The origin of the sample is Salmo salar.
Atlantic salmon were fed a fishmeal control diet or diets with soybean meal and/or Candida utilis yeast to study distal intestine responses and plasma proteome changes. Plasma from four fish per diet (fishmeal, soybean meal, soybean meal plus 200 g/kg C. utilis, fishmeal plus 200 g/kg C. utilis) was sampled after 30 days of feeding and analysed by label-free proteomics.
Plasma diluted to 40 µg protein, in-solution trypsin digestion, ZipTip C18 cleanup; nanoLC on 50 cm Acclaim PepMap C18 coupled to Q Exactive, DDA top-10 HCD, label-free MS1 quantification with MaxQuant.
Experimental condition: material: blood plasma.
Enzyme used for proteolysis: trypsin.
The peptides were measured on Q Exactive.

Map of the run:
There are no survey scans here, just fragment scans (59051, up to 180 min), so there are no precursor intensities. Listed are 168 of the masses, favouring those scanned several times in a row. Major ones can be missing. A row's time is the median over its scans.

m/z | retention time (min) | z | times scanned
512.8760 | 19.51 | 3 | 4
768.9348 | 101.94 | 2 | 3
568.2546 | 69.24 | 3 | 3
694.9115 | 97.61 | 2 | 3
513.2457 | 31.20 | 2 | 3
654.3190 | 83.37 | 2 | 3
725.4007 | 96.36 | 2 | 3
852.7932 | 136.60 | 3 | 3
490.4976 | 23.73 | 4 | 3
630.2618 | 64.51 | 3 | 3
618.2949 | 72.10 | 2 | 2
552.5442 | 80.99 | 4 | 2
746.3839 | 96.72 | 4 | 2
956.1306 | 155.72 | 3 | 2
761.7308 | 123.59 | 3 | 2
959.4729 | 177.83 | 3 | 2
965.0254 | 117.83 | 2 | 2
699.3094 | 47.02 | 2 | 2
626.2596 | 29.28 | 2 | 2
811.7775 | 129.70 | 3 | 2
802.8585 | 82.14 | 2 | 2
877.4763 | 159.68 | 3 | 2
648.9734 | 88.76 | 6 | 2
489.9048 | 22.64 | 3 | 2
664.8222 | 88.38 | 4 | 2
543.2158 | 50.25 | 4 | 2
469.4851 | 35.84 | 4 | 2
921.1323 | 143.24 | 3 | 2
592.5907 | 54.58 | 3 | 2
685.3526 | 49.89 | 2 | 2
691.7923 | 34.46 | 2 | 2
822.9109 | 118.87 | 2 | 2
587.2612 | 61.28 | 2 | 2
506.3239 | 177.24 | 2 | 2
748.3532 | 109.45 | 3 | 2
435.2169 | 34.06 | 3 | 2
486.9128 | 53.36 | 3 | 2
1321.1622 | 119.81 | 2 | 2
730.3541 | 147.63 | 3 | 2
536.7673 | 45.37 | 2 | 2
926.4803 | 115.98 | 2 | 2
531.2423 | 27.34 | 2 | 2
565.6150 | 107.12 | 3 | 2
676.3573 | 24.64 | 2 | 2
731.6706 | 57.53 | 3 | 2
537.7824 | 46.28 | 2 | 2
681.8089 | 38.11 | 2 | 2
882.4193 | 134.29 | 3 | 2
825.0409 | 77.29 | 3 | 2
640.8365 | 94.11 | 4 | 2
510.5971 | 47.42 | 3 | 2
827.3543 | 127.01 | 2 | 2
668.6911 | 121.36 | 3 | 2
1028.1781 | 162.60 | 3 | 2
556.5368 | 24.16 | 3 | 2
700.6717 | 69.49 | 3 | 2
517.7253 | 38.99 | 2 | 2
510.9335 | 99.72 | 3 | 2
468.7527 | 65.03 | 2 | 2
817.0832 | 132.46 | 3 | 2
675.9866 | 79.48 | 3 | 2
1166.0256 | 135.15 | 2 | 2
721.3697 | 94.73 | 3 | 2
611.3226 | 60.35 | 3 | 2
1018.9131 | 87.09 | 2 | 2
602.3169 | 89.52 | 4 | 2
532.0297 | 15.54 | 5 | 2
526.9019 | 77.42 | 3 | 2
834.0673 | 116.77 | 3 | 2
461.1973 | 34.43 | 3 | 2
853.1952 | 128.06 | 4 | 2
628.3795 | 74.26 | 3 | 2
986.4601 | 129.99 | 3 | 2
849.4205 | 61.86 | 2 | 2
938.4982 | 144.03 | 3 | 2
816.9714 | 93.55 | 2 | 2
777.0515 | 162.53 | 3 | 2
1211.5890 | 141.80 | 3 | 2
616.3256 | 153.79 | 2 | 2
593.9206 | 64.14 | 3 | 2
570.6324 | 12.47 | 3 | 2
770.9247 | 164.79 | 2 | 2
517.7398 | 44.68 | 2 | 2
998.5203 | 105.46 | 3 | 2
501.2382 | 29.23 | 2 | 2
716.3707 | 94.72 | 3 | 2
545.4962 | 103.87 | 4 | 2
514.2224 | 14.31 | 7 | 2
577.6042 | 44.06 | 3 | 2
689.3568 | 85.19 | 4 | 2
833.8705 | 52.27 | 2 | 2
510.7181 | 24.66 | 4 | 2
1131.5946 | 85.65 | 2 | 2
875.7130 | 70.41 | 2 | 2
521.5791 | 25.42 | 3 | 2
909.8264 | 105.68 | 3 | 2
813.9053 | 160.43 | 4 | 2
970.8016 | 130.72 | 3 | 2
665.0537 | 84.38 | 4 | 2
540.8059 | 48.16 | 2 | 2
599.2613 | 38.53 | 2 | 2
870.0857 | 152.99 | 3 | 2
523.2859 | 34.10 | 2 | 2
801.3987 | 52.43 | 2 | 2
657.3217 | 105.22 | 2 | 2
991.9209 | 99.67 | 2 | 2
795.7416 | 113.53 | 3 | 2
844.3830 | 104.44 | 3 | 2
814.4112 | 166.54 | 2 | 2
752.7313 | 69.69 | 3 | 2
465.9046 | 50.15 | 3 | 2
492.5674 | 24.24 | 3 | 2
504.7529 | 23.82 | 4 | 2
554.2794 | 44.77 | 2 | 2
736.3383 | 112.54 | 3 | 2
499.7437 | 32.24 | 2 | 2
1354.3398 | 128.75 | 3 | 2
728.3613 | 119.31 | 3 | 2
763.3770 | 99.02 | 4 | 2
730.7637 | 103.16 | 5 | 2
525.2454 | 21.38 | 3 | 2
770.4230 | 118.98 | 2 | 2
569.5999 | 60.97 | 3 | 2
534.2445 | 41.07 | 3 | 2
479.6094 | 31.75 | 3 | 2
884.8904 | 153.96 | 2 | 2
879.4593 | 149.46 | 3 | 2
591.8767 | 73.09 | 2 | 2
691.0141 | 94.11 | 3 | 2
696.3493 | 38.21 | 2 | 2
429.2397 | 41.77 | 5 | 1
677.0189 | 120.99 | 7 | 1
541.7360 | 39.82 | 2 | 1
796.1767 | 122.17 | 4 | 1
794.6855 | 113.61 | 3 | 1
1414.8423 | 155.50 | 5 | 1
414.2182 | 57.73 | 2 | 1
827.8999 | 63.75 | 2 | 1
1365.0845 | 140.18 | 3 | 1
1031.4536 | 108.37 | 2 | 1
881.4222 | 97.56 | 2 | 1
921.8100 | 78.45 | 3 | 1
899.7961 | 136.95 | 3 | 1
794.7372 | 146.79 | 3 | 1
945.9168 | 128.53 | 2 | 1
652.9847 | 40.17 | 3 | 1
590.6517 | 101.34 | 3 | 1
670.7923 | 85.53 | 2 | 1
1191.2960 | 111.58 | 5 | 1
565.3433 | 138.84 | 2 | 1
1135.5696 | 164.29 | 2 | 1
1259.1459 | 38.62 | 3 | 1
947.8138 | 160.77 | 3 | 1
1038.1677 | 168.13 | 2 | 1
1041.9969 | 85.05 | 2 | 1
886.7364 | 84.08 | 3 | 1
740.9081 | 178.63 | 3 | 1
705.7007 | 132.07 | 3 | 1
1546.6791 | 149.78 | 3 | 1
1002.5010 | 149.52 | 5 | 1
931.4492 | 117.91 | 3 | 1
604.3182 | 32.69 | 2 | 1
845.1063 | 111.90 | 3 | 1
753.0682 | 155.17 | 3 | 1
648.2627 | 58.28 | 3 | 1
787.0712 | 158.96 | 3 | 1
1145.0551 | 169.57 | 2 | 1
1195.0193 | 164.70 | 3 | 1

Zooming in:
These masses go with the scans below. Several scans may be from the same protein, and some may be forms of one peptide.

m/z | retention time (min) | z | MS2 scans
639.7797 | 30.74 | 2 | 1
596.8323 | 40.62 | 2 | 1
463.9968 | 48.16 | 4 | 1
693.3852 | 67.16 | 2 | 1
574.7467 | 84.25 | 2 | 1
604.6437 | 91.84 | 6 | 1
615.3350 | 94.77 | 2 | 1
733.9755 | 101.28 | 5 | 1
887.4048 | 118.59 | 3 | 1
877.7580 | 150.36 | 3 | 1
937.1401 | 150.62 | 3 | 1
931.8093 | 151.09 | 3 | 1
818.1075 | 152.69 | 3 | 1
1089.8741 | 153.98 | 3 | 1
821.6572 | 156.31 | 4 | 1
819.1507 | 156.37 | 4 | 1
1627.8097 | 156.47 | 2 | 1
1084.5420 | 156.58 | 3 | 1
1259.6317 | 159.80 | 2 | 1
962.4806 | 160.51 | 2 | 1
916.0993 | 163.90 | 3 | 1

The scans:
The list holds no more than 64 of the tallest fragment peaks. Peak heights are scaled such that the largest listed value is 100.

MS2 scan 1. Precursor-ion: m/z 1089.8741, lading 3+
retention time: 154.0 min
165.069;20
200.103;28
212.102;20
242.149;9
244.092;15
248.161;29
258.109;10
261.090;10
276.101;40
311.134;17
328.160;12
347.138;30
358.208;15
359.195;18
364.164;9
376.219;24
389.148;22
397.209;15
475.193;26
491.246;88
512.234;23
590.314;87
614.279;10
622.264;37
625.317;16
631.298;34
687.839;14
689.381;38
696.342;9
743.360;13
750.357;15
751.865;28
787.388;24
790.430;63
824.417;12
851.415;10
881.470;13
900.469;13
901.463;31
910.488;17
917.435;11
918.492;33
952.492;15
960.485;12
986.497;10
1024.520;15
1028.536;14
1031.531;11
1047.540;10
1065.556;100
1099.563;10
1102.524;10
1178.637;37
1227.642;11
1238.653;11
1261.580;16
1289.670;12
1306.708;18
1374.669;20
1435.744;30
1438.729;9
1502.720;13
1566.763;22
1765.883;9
First choice: M(ox)QAQFKPLADDLQAQMEQLFQTVVDQTK (99%)
Protein: Type-4 ice-structuring protein LS-12 (AFP4, B9EPP5)
Peak assignments: 1065.556 -> y9 | 491.246 -> y4 | 590.314 -> y5 | 790.430 -> y7 | 276.101 -> b2 | 689.381 -> y6 | 1178.637 -> y10 | 622.264 -> b5 | 631.298 -> b11^2 | 918.492 -> y8 | 901.463 -> y8-NH3 | 1435.744 -> y12 | 347.138 -> b3 | 248.161 -> y2 | 751.865 -> b13^2 | 200.103 -> internal QA | 475.193 -> b4 | 376.219 -> y3 | 787.388 -> b14^2 | 512.234 -> internal PLADD | 389.148 -> internal QME | 1566.763 -> y13 | 212.102 -> b2-CH4SO | 1374.669 -> b12 | 1306.708 -> y11 | 359.195 -> y3-NH3 | 1261.580 -> b11 | 625.317 -> internal PLADDL | 397.209 -> internal PLAD | 358.208 -> y3-H2O | 750.357 -> b6 | 244.092 -> internal DQ | 687.839 -> b12^2 | 900.469 -> y8-H2O | 1502.720 -> b13 | 743.360 -> b13-NH3^2 | 328.160 -> internal QAQ | 1289.670 -> y11-NH3 | 960.485 -> b8 | 1031.531 -> b9 | 258.109 -> internal EQ | 1047.540 -> y9-H2O | 851.415 -> b15^2 | 261.090 -> internal ME | 1438.729 -> b13-CH4SO | 1765.883 -> y15 | 242.149 -> internal LQ

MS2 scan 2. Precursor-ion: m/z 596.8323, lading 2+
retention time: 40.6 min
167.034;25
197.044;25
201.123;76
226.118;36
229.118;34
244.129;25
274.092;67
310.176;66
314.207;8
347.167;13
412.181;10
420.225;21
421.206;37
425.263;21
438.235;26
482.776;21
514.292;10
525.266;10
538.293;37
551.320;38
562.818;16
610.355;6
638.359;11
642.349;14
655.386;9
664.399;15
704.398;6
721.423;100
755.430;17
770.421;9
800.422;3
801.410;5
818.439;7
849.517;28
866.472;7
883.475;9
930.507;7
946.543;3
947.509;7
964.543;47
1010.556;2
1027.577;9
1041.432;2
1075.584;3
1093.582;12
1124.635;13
First choice: VEDKGLLQYK (99%)
Protein: Complement C3 (LOC106595495, A0A1S3QRL5)
Peak assignments: 721.423 -> y6 | 201.123 -> a2 | 310.176 -> y2 | 964.543 -> y8 | 551.320 -> y4 | 538.293 -> y9-H2O^2 | 421.206 -> y3-NH3 | 229.118 -> b2 | 849.517 -> y7 | 438.235 -> y3 | 244.129 -> internal DK | 482.776 -> y8^2 | 425.263 -> y7^2 | 420.225 -> y3-H2O | 755.430 -> b7 | 664.399 -> y5 | 642.349 -> b6 | 1093.582 -> y9 | 947.509 -> y8-NH3 | 704.398 -> y6-NH3 | 1075.584 -> y9-H2O | 946.543 -> y8-H2O

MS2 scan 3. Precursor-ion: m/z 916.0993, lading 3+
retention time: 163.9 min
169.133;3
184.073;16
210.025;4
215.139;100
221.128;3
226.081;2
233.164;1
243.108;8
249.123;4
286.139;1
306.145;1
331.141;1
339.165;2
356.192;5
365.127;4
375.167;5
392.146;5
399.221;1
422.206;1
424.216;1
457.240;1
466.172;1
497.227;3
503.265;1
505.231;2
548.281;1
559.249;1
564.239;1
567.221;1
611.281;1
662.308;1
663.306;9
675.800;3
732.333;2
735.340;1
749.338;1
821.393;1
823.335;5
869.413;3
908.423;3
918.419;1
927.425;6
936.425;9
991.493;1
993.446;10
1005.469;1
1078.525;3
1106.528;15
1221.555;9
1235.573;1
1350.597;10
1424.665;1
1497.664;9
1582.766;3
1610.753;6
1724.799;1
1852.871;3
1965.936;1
First choice: N(deam)YREVC(cam)LGIDEFINQITTFGC(cam)PV (95%)
Protein: Complement C3 (LOC106595495, A0A1S3QRL5)
Peak assignments: 215.139 -> y2 | 1106.528 -> b9 | 993.446 -> b8 | 1350.597 -> b11 | 1221.555 -> b10 | 663.306 -> b5 | 936.425 -> b7 | 1497.664 -> b12 | 243.108 -> internal NQ | 1610.753 -> b13 | 823.335 -> b6 | 392.146 -> internal DEF | 356.192 -> internal INQ | 375.167 -> y3 | 249.123 -> internal TF | 365.127 -> internal FGC(cam) | 908.423 -> a7 | 221.128 -> internal TF-CO | 497.227 -> b8^2 | 1852.871 -> b15 | 675.800 -> b11^2 | 505.231 -> internal IDEF | 749.338 -> b12^2 | 611.281 -> b10^2 | 286.139 -> internal GID | 918.419 -> b7-H2O | 331.141 -> internal C(cam)LG | 466.172 -> internal TFGC(cam) | 399.221 -> internal LGID | 564.239 -> b4 | 306.145 -> internal TFG | 1724.799 -> b14 | 1965.936 -> b16 | 1005.469 -> y9-NH3 | 548.281 -> internal YREV | 457.240 -> internal NQIT

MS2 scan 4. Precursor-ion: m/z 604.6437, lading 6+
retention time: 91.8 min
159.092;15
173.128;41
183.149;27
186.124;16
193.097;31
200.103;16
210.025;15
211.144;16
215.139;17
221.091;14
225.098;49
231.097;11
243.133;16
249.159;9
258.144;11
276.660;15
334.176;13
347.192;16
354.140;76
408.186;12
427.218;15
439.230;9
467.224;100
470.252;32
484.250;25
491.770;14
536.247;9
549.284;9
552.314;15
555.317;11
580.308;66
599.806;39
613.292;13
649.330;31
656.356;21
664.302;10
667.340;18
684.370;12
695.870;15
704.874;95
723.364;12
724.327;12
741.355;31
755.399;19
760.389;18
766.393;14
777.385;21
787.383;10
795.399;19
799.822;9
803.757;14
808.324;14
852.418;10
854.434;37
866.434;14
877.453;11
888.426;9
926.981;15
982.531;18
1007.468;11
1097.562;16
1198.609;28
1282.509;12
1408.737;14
First choice: SHELISQAQGYLEEGKTEITPLTDKIQEHAEK (99%)
Protein: Type-4 ice-structuring protein LS-12 (AFP4, B9EPP5)
Peak assignments: 467.224 -> b4 | 704.874 -> y12^2 | 354.140 -> b3 | 580.308 -> b5 | 225.098 -> b2 | 599.806 -> y10^2 | 854.434 -> y7 | 470.252 -> y12^3 | 741.355 -> y6 | 649.330 -> b6-H2O | 193.097 -> internal GY-CO | 1198.609 -> y10 | 183.149 -> internal PL-CO | 484.250 -> y4 | 656.356 -> y11^2 | 777.385 -> b7-H2O | 795.399 -> b7 | 755.399 -> y13^2 | 667.340 -> b6 | 982.531 -> y8 | 215.139 -> internal IT | 200.103 -> internal QA | 186.124 -> internal GK | 347.192 -> y3 | 243.133 -> internal EL | 211.144 -> internal PL | 1097.562 -> y9 | 695.870 -> y12-H2O^2 | 926.981 -> y16^2 | 427.218 -> internal PLTD | 552.314 -> a5 | 1408.737 -> y12 | 221.091 -> internal GY | 866.434 -> b8 | 803.757 -> y21^3 | 491.770 -> y8^2 | 613.292 -> y5 | 334.176 -> b6^2 | 724.327 -> y6-NH3 | 555.317 -> internal PLTDK | 258.144 -> y2-H2O | 231.097 -> internal TE | 549.284 -> y9^2 | 439.230 -> a4

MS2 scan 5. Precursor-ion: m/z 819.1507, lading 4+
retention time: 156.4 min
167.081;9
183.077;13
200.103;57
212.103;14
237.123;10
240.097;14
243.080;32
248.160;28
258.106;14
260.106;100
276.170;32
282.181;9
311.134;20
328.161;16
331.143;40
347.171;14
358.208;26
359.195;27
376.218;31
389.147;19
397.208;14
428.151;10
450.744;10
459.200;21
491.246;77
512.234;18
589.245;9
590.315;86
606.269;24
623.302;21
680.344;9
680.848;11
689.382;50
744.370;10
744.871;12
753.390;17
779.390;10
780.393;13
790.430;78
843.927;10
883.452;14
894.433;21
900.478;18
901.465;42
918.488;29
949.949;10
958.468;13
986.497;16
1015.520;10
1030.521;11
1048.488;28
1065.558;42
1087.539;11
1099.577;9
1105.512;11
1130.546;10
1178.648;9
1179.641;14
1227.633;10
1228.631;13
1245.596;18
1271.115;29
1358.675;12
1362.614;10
Compared with scan 1, this peptide measures about 5.97 Da heavier. Recurring here: scan 1's y3, y4, y5, y6, y7, y8, y9 and y10.
First choice: MQAQFKPLADDLQAQMEQLFQTVVDQTK, carrying a sodium ion in place of a proton (+21.982 Da) at an undetermined site (90%)
Protein: Type-4 ice-structuring protein LS-12 (AFP4, B9EPP5)
Peak assignments: 260.106 -> b2 | 590.315 -> y5 | 790.430 -> y7 | 491.246 -> y4 | 200.103 -> internal QA | 689.382 -> y6 | 901.465 -> y8-NH3 | 1065.558 -> y9 | 331.143 -> b3 | 276.170 -> internal FK | 243.080 -> b2-NH3 | 376.218 -> y3 | 918.488 -> y8 | 248.160 -> y2 | 1048.488 -> b18^2 | 359.195 -> y3-NH3 | 358.208 -> y3-H2O | 606.269 -> b5 | 459.200 -> b4 | 623.302 -> b11^2 | 894.433 -> y15^2 | 512.234 -> internal PLADD | 1245.596 -> b11 | 900.478 -> y8-H2O | 328.161 -> internal QAQ | 397.208 -> internal PLAD | 347.171 -> internal AQF | 958.468 -> y16^2 | 1358.675 -> b12 | 450.744 -> y8-H2O^2 | 237.123 -> y4-H2O^2 | 779.390 -> b14^2 | 949.949 -> y16-NH3^2 | 282.181 -> internal PLA | 1178.648 -> y10 | 589.245 -> b5-NH3

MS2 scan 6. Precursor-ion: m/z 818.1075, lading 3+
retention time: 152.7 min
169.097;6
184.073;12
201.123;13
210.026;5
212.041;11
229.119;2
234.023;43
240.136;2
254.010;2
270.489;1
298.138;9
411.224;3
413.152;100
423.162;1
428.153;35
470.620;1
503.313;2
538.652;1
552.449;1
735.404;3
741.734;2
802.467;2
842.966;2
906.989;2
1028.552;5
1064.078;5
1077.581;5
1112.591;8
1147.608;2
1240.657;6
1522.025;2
First choice: DIPAEIETLTKYFQDAIEKVK at M+1 (90%)
Protein: Type-4 ice-structuring protein LS-12 (AFP4, B9EPP5)
Peak assignments: 201.123 -> a2 | 1240.657 -> y10 | 735.404 -> y12^2 | 906.989 -> y15^2 | 802.467 -> y7 | 229.119 -> b2 | 741.734 -> y19^3 | 503.313 -> y4

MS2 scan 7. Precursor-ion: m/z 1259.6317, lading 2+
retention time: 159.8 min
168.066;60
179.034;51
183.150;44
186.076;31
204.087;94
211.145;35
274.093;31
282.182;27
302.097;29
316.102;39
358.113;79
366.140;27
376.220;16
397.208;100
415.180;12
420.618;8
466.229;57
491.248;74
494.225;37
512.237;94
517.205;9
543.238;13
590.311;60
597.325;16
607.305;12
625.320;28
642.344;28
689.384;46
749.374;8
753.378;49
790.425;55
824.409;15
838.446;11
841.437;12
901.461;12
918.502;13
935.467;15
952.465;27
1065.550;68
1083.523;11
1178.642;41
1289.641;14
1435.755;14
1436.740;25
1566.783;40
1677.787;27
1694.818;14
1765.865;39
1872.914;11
Relative to scan 1, the neutral mass is about 749.35 Da lighter. Recurring here: scan 1's y6, y7, y8, y9, y10, y12, y13 and y15. Moved by the same mass: scan 1's b9 to 282.182 (b3 here), b11 to 512.237 (b5 here), b12 to 625.320 (b6 here), b13 to 753.378 (b7 here).
First choice: PLADDLQAQMEQLFQTVVDQTK (99%)
Protein: Type-4 ice-structuring protein LS-12 (AFP4, B9EPP5)
Peak assignments: 397.208 -> b4 | 512.237 -> b5 | 491.248 -> y4 | 1065.550 -> y9 | 590.311 -> y5 | 790.425 -> y7 | 753.378 -> b7 | 689.384 -> y6 | 183.150 -> a2 | 1178.642 -> y10 | 1566.783 -> y13 | 1765.865 -> y15 | 494.225 -> b5-H2O | 211.145 -> b2 | 302.097 -> internal ADD | 625.320 -> b6 | 282.182 -> b3 | 952.465 -> b9 | 1677.787 -> y14-NH3 | 597.325 -> a6 | 376.220 -> y3 | 824.409 -> b8 | 1435.755 -> y12 | 1694.818 -> y14 | 918.502 -> y8 | 607.305 -> b6-H2O | 415.180 -> internal LADD | 901.461 -> y8-NH3 | 1083.523 -> b10 | 517.205 -> internal QMEQ

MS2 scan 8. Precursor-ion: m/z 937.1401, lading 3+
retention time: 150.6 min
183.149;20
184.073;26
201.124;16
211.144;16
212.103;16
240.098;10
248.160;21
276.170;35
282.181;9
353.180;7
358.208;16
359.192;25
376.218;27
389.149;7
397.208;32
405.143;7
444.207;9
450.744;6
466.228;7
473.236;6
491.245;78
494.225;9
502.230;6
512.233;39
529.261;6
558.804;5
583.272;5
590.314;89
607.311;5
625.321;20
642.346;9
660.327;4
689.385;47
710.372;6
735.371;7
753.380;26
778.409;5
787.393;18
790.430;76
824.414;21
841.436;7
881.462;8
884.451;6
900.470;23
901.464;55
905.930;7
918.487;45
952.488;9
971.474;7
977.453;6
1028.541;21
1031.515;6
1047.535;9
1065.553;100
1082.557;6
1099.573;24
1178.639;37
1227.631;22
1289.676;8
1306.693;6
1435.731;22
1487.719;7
Against scan 1, this peptide measures about 458.20 Da lighter. Shared peaks include that scan's y5, y6, y7, y8, y9, y10, y11 and y12.
First choice: FKPLADDLQAQM(ox)EQLFQTVVDQTK (99%)
Protein: Type-4 ice-structuring protein LS-12 (AFP4, B9EPP5)
Peak assignments: 1065.553 -> y9 | 590.314 -> y5 | 491.245 -> y4 | 790.430 -> y7 | 901.464 -> y8-NH3 | 689.385 -> y6 | 918.487 -> y8 | 512.233 -> internal PLADD | 1178.639 -> y10 | 276.170 -> b2 | 397.208 -> internal PLAD | 376.218 -> y3 | 359.192 -> y3-NH3 | 1099.573 -> b10 | 900.470 -> b8 | 1435.731 -> y12 | 1227.631 -> b11 | 248.160 -> y2 | 1028.541 -> b9 | 625.321 -> internal PLADDL | 183.149 -> internal PL-CO | 787.393 -> b7 | 358.208 -> y3-H2O | 211.144 -> internal PL | 201.124 -> internal TV | 282.181 -> internal PLA | 1047.535 -> y9-H2O | 444.207 -> internal VDQT | 1289.676 -> y11-NH3 | 405.143 -> internal QM(ox)E | 450.744 -> b8^2 | 473.236 -> y4-H2O | 1082.557 -> b10-NH3 | 1306.693 -> y11

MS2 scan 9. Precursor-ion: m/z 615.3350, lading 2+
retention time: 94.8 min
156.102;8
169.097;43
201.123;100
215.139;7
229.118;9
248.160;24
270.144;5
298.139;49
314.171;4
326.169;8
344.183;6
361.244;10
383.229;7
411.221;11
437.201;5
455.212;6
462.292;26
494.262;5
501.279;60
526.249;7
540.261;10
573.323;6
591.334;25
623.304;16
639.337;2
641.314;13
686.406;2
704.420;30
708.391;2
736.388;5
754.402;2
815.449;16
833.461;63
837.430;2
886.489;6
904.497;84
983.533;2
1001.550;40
First choice: DIPAEIETLTK (99%)
Protein: Type-4 ice-structuring protein LS-12 (AFP4, B9EPP5)
Peak assignments: 201.123 -> a2 | 904.497 -> y8 | 833.461 -> y7 | 501.279 -> y9^2 | 298.139 -> internal PAE | 169.097 -> internal PA | 1001.550 -> y9 | 704.420 -> y6 | 462.292 -> y4 | 591.334 -> y5 | 248.160 -> y2 | 815.449 -> y7-H2O | 641.314 -> internal PAEIET | 411.221 -> internal IPAE | 361.244 -> y3 | 229.118 -> b2 | 326.169 -> b3 | 215.139 -> internal TL | 526.249 -> b5 | 573.323 -> y5-H2O | 886.489 -> y8-H2O | 344.183 -> internal IET | 314.171 -> internal AEI | 983.533 -> y9-H2O | 639.337 -> b6 | 686.406 -> y6-H2O

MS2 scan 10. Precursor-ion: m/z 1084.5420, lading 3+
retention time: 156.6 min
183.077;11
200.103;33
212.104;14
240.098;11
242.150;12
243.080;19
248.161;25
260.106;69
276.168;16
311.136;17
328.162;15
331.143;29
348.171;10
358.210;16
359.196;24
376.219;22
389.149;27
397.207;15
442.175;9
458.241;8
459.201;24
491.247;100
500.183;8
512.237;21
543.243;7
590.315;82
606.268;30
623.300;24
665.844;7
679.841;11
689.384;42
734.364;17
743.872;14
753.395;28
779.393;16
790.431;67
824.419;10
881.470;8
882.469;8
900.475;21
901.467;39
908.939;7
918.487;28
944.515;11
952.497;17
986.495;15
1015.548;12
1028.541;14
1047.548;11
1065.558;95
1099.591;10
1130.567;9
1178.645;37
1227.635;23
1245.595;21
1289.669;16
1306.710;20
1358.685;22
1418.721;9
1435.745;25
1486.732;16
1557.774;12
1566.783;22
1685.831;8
Against scan 1, the neutral mass is about 16.00 Da lighter. Shared peaks include scan 1's y6, y7, y8, y9, y10, y11, y12 and y13. Moved by the same mass: that scan's b2 to 260.106, b3 to 331.143, b4 to 459.201, b5 to 606.268, b6 to 734.364.
First choice: MQAQFKPLADDLQAQMEQLFQTVVDQTK (99%)
Protein: Type-4 ice-structuring protein LS-12 (AFP4, B9EPP5)
Peak assignments: 491.247 -> y4 | 1065.558 -> y9 | 590.315 -> y5 | 260.106 -> b2 | 790.431 -> y7 | 689.384 -> y6 | 901.467 -> y8-NH3 | 1178.645 -> y10 | 200.103 -> internal QA | 606.268 -> b5 | 331.143 -> b3 | 918.487 -> y8 | 389.149 -> internal QME | 248.161 -> y2 | 1435.745 -> y12 | 359.196 -> y3-NH3 | 459.201 -> b4 | 623.300 -> b11^2 | 376.219 -> y3 | 1358.685 -> b12 | 1566.783 -> y13 | 900.475 -> y8-H2O | 1245.595 -> b11 | 512.237 -> internal PLADD | 1306.710 -> y11 | 243.080 -> b2-NH3 | 734.364 -> b6 | 1289.669 -> y11-NH3 | 779.393 -> b14^2 | 1486.732 -> b13 | 358.210 -> y3-H2O | 328.162 -> internal QAQ | 397.207 -> internal PLAD | 743.872 -> b13^2 | 1557.774 -> b14 | 242.150 -> internal LQ | 1015.548 -> b9 | 1047.548 -> y9-H2O | 679.841 -> b12^2 | 1418.721 -> y12-NH3 | 1130.567 -> b10 | 442.175 -> b4-NH3 | 1685.831 -> b15 | 908.939 -> b16^2

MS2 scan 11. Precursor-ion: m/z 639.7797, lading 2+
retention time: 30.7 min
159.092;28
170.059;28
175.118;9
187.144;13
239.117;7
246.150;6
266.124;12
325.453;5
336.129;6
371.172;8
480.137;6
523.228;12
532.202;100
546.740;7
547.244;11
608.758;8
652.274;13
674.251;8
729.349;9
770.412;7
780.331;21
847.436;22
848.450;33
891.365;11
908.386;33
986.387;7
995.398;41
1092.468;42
First choice: WPSQQEC(cam)TSR (99%)
Protein: Complement C3 (LOC106595495, A0A1S3QRL5)
Peak assignments: 1092.468 -> y9 | 908.386 -> y7 | 159.092 -> imm W | 780.331 -> y6 | 652.274 -> y5 | 523.228 -> y4 | 891.365 -> y7-NH3 | 175.118 -> y1 | 371.172 -> b3 | 546.740 -> y9^2

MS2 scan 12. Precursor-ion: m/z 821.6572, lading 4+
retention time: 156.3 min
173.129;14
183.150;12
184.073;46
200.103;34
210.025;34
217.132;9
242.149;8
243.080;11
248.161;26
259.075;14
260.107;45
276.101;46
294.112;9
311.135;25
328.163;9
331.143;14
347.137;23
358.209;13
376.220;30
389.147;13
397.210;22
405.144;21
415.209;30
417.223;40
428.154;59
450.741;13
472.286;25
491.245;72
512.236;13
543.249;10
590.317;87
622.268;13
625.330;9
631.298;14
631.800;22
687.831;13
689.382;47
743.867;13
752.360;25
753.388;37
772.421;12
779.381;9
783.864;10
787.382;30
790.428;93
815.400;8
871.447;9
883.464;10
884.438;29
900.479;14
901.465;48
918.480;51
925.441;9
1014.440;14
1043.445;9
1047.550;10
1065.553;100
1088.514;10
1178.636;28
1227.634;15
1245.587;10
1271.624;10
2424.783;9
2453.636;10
Against scan 1, the neutral mass is about 16.00 Da heavier. Recurring here: that scan's y3, y4, y5, y6, y7, y8, y9 and y10.
First choice: M(ox)QAQFKPLADDLQAQM(ox)EQLFQTVVDQTK (99%)
Protein: Type-4 ice-structuring protein LS-12 (AFP4, B9EPP5)
Peak assignments: 1065.553 -> y9 | 790.428 -> y7 | 590.317 -> y5 | 491.245 -> y4 | 918.480 -> y8 | 901.465 -> y8-NH3 | 689.382 -> y6 | 276.101 -> b2 | 200.103 -> internal QA | 376.220 -> y3 | 787.382 -> b14^2 | 415.209 -> b7-H2O^2 | 1178.636 -> y10 | 248.161 -> y2 | 347.137 -> b3 | 397.210 -> internal PLAD | 405.144 -> internal QM(ox)E | 259.075 -> b2-NH3 | 900.479 -> y8-H2O | 631.298 -> b11^2 | 358.209 -> y3-H2O | 622.268 -> b5 | 512.236 -> internal PLADD | 687.831 -> b12^2 | 450.741 -> y8-H2O^2 | 772.421 -> y7-H2O | 1047.550 -> y9-H2O | 328.163 -> internal QAQ | 242.149 -> internal LQ

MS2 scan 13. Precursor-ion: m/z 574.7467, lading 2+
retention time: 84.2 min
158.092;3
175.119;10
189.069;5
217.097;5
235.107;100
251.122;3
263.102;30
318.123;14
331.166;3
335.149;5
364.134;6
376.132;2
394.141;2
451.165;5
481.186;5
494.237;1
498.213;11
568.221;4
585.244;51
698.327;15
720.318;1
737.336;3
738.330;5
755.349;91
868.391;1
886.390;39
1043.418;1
First choice: DFMGLSYC(cam)R (99%)
Protein: Complement C3 (LOC106595495, A0A1S3QRL5)
Peak assignments: 235.107 -> a2 | 755.349 -> y6 | 585.244 -> y4 | 886.390 -> y7 | 263.102 -> b2 | 698.327 -> y5 | 318.123 -> y2-NH3 | 498.213 -> y3 | 175.119 -> y1 | 335.149 -> y2 | 738.330 -> y6-NH3 | 481.186 -> y3-NH3 | 451.165 -> b4 | 189.069 -> internal MG | 568.221 -> y4-NH3 | 158.092 -> y1-NH3 | 737.336 -> y6-H2O | 394.141 -> b3 | 376.132 -> b3-H2O

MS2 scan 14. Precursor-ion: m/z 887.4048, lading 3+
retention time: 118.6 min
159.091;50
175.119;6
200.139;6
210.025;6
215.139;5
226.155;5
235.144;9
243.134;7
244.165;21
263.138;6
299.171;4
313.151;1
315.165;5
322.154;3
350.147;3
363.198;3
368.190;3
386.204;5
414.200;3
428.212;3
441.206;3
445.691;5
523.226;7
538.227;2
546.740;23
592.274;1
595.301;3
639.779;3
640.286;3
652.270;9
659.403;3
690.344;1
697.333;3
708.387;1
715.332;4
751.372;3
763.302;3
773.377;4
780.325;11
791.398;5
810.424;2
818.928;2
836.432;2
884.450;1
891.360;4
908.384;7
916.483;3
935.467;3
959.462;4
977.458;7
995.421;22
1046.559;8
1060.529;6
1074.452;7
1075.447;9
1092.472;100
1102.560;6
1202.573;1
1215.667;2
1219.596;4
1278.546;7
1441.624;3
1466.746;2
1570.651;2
Relative to scan 11, this peptide measures about 1381.65 Da heavier. Shared peaks include that scan's y1, y4, y5, y6, y7, y9 and y9^2.
First choice: YVLGEQTWIEYWPSQQEC(cam)TSR (99%)
Protein: Complement C3 (LOC106595495, A0A1S3QRL5)
Peak assignments: 1092.472 -> y9 | 159.091 -> imm W | 546.740 -> y9^2 | 995.421 -> y8 | 780.325 -> y6 | 235.144 -> a2 | 652.270 -> y5 | 1075.447 -> y9-NH3 | 523.226 -> y4 | 1074.452 -> y9-H2O | 1278.546 -> y10 | 908.384 -> y7 | 243.134 -> internal IE | 977.458 -> b8 | 175.119 -> y1 | 263.138 -> b2 | 791.398 -> b7 | 215.139 -> internal IE-CO | 445.691 -> y7-H2O^2 | 959.462 -> b8-H2O | 773.377 -> b7-H2O | 1219.596 -> b10 | 891.360 -> y7-NH3 | 363.198 -> y3 | 640.286 -> y10^2 M+1 | 428.212 -> internal LGEQ | 322.154 -> internal YW-CO | 763.302 -> y6-NH3 | 350.147 -> internal YW | 639.779 -> y10^2 | 1441.624 -> y11 | 441.206 -> internal PSQQ | 538.227 -> y9-NH3^2 | 1570.651 -> y12 | 313.151 -> internal PSQ | 690.344 -> b6 | 592.274 -> internal WIEY | 1202.573 -> b10-NH3

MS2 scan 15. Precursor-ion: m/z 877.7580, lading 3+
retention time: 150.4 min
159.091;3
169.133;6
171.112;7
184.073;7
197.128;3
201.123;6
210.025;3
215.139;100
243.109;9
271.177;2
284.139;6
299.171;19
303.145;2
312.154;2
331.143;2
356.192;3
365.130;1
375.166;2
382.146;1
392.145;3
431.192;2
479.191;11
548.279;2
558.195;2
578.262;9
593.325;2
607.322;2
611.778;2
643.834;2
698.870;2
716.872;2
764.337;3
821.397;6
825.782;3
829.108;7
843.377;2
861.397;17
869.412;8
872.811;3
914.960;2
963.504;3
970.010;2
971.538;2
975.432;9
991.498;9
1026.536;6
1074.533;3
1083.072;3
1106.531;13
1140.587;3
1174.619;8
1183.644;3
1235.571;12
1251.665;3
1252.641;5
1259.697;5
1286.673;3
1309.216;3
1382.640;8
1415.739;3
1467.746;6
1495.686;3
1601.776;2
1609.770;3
Against scan 3, the neutral mass is about 115.02 Da lighter. Recurring here: scan 3's y2 and y3. Moved by the same mass: scan 3's b5 to 548.279 (b4 here), b7 to 821.397 (b6 here), b9 to 991.498 (b8 here), b10 to 1106.531 (b9 here), b11 to 1235.571 (b10 here).
First choice: YREVC(cam)LGIDEFINQITTFGC(cam)PV (90%)
Protein: Complement C3 (LOC106595495, A0A1S3QRL5)
Peak assignments: 215.139 -> y2 | 861.397 -> b7-NH3 | 1106.531 -> b9 | 1235.571 -> b10 | 243.109 -> internal NQ | 991.498 -> b8 | 1382.640 -> b11 | 869.412 -> b14^2 | 171.112 -> internal LG | 821.397 -> b6 | 197.128 -> y2-H2O | 392.145 -> internal DEF | 356.192 -> internal INQ | 963.504 -> a8 | 1609.770 -> b13 | 375.166 -> y3 | 548.279 -> b4 | 331.143 -> internal C(cam)LG | 303.145 -> b2-NH3 | 431.192 -> b7-NH3^2 | 365.130 -> internal FGC(cam)

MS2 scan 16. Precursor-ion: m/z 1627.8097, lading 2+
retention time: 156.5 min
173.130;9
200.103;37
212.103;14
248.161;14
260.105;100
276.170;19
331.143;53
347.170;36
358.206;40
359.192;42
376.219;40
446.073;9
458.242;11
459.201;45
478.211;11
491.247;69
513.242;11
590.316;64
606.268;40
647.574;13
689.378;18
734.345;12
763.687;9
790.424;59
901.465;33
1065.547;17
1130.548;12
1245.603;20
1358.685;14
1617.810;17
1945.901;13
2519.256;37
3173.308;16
First choice: MQAQFKPLADDLQAQMEQLFQTVVDQTK at M+3 (75%); else MQAQFKPLADDLQAQMEQ(deam)LFQTVVDQTK at M+2 (20%)
Deamidation and a 13C precursor both add about 1 Da.
Protein: Type-4 ice-structuring protein LS-12 (AFP4, B9EPP5)
Peak assignments under the best match: 260.105 -> b2 | 491.247 -> y4 | 590.316 -> y5 | 790.424 -> y7 | 331.143 -> b3 | 459.201 -> b4 | 359.192 -> y3-NH3 | 358.206 -> y3-H2O | 376.219 -> y3 | 606.268 -> b5 | 200.103 -> internal QA | 347.170 -> internal AQF | 901.465 -> y8-NH3 | 1245.603 -> b11 | 276.170 -> internal FK | 689.378 -> y6 | 1065.547 -> y9 | 1617.810 -> p-NH3^2 | 248.161 -> y2 | 1358.685 -> b12 | 1945.901 -> b17 | 1130.548 -> b10

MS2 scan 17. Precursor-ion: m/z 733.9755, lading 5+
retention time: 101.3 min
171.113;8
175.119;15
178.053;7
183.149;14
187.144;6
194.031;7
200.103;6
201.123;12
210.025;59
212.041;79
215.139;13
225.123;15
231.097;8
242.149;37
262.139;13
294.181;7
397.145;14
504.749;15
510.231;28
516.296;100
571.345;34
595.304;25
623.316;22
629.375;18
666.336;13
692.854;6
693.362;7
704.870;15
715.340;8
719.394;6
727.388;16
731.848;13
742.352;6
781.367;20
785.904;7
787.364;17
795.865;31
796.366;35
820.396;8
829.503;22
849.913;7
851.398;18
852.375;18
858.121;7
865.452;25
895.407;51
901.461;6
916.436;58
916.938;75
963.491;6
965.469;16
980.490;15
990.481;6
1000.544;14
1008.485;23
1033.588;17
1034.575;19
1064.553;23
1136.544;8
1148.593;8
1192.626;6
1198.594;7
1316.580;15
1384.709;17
First choice: not identified

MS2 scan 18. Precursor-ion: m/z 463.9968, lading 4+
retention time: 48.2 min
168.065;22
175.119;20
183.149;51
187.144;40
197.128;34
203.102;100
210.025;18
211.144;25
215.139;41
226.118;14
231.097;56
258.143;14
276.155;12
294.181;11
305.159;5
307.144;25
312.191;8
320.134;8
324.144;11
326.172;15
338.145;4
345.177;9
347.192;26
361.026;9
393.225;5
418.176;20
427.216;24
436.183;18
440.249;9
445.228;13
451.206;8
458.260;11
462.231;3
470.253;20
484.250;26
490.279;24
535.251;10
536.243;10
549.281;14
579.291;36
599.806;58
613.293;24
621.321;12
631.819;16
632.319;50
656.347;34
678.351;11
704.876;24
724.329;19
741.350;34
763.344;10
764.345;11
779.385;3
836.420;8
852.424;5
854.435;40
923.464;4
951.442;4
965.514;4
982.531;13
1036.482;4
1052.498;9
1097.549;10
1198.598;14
Compared with scan 4, the neutral mass is about 1769.86 Da lighter. Recurring here: that scan's y8, y9, y9^2, y10, y10^2, y11^2, y12^2 and y12^3.
First choice: TEITPLTDKIQEHAEK (99%)
Protein: Type-4 ice-structuring protein LS-12 (AFP4, B9EPP5)
Peak assignments: 203.102 -> a2 | 599.806 -> y10^2 | 231.097 -> b2 | 183.149 -> internal PL-CO | 215.139 -> internal IT | 854.435 -> y7 | 187.144 -> internal IT-CO | 197.128 -> internal IT-H2O | 656.347 -> y11^2 | 741.350 -> y6 | 484.250 -> y4 | 347.192 -> y3 | 211.144 -> internal PL | 427.216 -> b4-H2O | 704.876 -> y12^2 | 613.293 -> y5 | 470.253 -> y12^3 | 724.329 -> y6-NH3 | 326.172 -> b3-H2O | 1198.598 -> y10 | 549.281 -> y9^2 | 258.143 -> y2-H2O | 982.531 -> y8 | 445.228 -> b4 | 276.155 -> y2 | 294.181 -> internal ITP-H2O | 458.260 -> internal LTDK | 1097.549 -> y9 | 345.177 -> internal TDK | 836.420 -> y7-H2O | 312.191 -> internal ITP | 320.134 -> internal EHA-H2O | 338.145 -> internal EHA

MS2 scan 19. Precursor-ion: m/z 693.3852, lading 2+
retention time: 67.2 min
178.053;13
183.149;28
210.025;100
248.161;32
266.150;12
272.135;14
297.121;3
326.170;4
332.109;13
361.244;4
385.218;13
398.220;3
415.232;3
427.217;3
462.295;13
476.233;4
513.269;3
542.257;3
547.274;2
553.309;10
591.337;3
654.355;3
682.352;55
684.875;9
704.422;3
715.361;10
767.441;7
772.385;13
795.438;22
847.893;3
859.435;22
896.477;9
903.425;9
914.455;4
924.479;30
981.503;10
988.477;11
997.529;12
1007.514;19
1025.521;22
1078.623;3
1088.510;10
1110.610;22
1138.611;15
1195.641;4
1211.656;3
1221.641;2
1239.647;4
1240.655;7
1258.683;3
Compared with scan 9, the neutral mass is about 156.10 Da heavier. Recurring here: that scan's y2, y3, y4, y5 and y6. Shifted by that mass: scan 9's b2 to 385.218 (b3 here), b5 to 682.352 (b6 here), b6 to 795.438 (b7 here).
First choice: RDIPAEIETLTK (99%)
Protein: Type-4 ice-structuring protein LS-12 (AFP4, B9EPP5)
Peak assignments: 682.352 -> b6 | 248.161 -> y2 | 924.479 -> b8 | 1025.521 -> b9 | 795.438 -> b7 | 1110.610 -> a10 | 1007.514 -> b9-H2O | 1138.611 -> b10 | 272.135 -> b2 | 385.218 -> b3 | 462.295 -> y4 | 997.529 -> a9 | 553.309 -> b5 | 684.875 -> p-NH3^2 | 767.441 -> a7 | 326.170 -> internal DIP | 1239.647 -> b11 | 361.244 -> y3 | 654.355 -> a6 | 513.269 -> b9^2 | 704.422 -> y6 | 591.337 -> y5 | 1211.656 -> y11-H2O | 398.220 -> b7^2 | 1221.641 -> b11-H2O
Likely co-fragmented peptide: VAPLSEDFKGQMGPAAEEAK [z=3] - 476.233 -> y4 | 547.274 -> y5 | 715.361 -> y7 | 772.385 -> y8 | 903.425 -> y9 | 1088.510 -> y11

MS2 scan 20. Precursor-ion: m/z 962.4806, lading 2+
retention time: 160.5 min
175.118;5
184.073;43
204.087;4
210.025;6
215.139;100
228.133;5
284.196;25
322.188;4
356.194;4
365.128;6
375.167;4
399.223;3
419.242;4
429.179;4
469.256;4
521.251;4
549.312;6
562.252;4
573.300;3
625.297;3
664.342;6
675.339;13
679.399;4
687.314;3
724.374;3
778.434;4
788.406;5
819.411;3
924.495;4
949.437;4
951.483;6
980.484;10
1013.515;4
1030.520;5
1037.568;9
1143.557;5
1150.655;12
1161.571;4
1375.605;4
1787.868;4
Compared with scan 15, this peptide measures about 707.31 Da lighter. The peaks in common include scan 15's y2 and y3. Shifted by that mass: scan 15's b8 to 284.196 (b3 here), b9 to 399.223 (b4 here), b11 to 675.339 (b6 here).
First choice: LGIDEFINQITTFGC(cam)PV (90%)
Protein: Complement C3 (LOC106595495, A0A1S3QRL5)
Peak assignments: 215.139 -> y2 | 284.196 -> b3 | 675.339 -> b6 | 365.128 -> internal FGC(cam) | 228.133 -> internal IN | 1030.520 -> b9 | 375.167 -> y3 | 356.194 -> internal INQ | 399.223 -> b4

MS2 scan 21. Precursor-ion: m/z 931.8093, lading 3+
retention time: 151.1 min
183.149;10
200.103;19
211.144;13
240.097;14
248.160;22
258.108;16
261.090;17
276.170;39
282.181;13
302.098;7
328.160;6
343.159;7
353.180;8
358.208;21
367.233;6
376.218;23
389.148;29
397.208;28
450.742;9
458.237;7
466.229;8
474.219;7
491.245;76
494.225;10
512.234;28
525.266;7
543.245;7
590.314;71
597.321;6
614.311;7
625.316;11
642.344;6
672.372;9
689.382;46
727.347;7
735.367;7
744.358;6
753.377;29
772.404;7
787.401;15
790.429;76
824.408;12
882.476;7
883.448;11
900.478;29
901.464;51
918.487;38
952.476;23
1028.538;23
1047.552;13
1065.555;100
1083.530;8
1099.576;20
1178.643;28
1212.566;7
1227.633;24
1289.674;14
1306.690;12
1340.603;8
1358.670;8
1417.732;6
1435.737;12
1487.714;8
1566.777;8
Against scan 8, this peptide measures about 15.99 Da lighter. The peaks in common include scan 8's y5, y6, y7, y8, y9, y10, y11 and y12.
First choice: FKPLADDLQAQMEQLFQTVVDQTK (99%)
Protein: Type-4 ice-structuring protein LS-12 (AFP4, B9EPP5)
Peak assignments: 1065.555 -> y9 | 491.245 -> y4 | 790.429 -> y7 | 590.314 -> y5 | 901.464 -> y8-NH3 | 689.382 -> y6 | 276.170 -> b2 | 918.487 -> y8 | 900.478 -> b8 | 389.148 -> internal QME | 512.234 -> internal PLADD | 397.208 -> internal PLAD | 1178.643 -> y10 | 1227.633 -> b11 | 376.218 -> y3 | 1028.538 -> b9 | 248.160 -> y2 | 358.208 -> y3-H2O | 1099.576 -> b10 | 200.103 -> internal QA | 261.090 -> internal ME | 258.108 -> internal EQ | 787.401 -> b7 | 240.097 -> internal EQ-H2O | 1289.674 -> y11-NH3 | 211.144 -> internal PL | 282.181 -> internal PLA | 1047.552 -> y9-H2O | 1306.690 -> y11 | 1435.737 -> y12 | 883.448 -> y15^2 | 625.316 -> internal PLADDL | 183.149 -> internal PL-CO | 672.372 -> b6 | 450.742 -> b8^2 | 1358.670 -> b12 | 1566.777 -> y13 | 1487.714 -> b13 | 882.476 -> b8-H2O | 302.098 -> internal ADD | 343.159 -> internal VDQ | 474.219 -> y4-NH3 | 328.160 -> internal QAQ | 744.358 -> b13^2 | 1417.732 -> y12-H2O

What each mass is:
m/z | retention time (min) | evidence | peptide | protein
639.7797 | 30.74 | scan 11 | WPSQQEC(cam)TSR | Complement C3 (A0A1S3QRL5)
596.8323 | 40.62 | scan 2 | VEDKGLLQYK | Complement C3 (A0A1S3QRL5)
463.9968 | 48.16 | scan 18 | TEITPLTDKIQEHAEK | AFP4
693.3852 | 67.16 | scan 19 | RDIPAEIETLTK | AFP4
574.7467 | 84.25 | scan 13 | DFMGLSYC(cam)R | Complement C3 (A0A1S3QRL5)
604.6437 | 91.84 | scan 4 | SHELISQAQGYLEEGKTEITPLTDKIQEHAEK | AFP4
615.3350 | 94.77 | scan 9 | DIPAEIETLTK | AFP4
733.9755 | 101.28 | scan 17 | unassigned | -
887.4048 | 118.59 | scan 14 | YVLGEQTWIEYWPSQQEC(cam)TSR | Complement C3 (A0A1S3QRL5)
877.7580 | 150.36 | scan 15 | YREVC(cam)LGIDEFINQITTFGC(cam)PV | Complement C3 (A0A1S3QRL5)
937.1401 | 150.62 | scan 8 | FKPLADDLQAQM(ox)EQLFQTVVDQTK | AFP4
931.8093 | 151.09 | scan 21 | FKPLADDLQAQMEQLFQTVVDQTK | AFP4
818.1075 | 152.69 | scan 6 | DIPAEIETLTKYFQDAIEKVK at M+1 | AFP4
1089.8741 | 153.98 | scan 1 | M(ox)QAQFKPLADDLQAQMEQLFQTVVDQTK | AFP4
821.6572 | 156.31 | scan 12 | M(ox)QAQFKPLADDLQAQM(ox)EQLFQTVVDQTK | AFP4
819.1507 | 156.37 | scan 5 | MQAQFKPLADDLQAQMEQLFQTVVDQTK + a sodium ion in place of a proton (+21.982 Da) (site open) | AFP4
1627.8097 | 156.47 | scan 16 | MQAQFKPLADDLQAQMEQLFQTVVDQTK at M+3 (uncertain) | AFP4
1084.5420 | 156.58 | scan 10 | MQAQFKPLADDLQAQMEQLFQTVVDQTK | AFP4
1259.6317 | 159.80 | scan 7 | PLADDLQAQMEQLFQTVVDQTK | AFP4
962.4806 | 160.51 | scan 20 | LGIDEFINQITTFGC(cam)PV | Complement C3 (A0A1S3QRL5)
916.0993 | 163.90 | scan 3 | N(deam)YREVC(cam)LGIDEFINQITTFGC(cam)PV | Complement C3 (A0A1S3QRL5)

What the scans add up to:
- Scans 1, 4, 5, 6, 7, 8, 9, 10, 12, 16, 18, 19 and 21: 8 peptides of Type-4 ice-structuring protein LS-12 (AFP4, B9EPP5). These scans cover residues 25-78 and 112-139 of its 145 residues.
- Scans 2, 3, 11, 13, 14, 15 and 20: 7 peptides of Complement C3 (LOC106595495, A0A1S3QRL5). These scans cover residues 1580-1588 and 1611-1664 of its 1664 residues.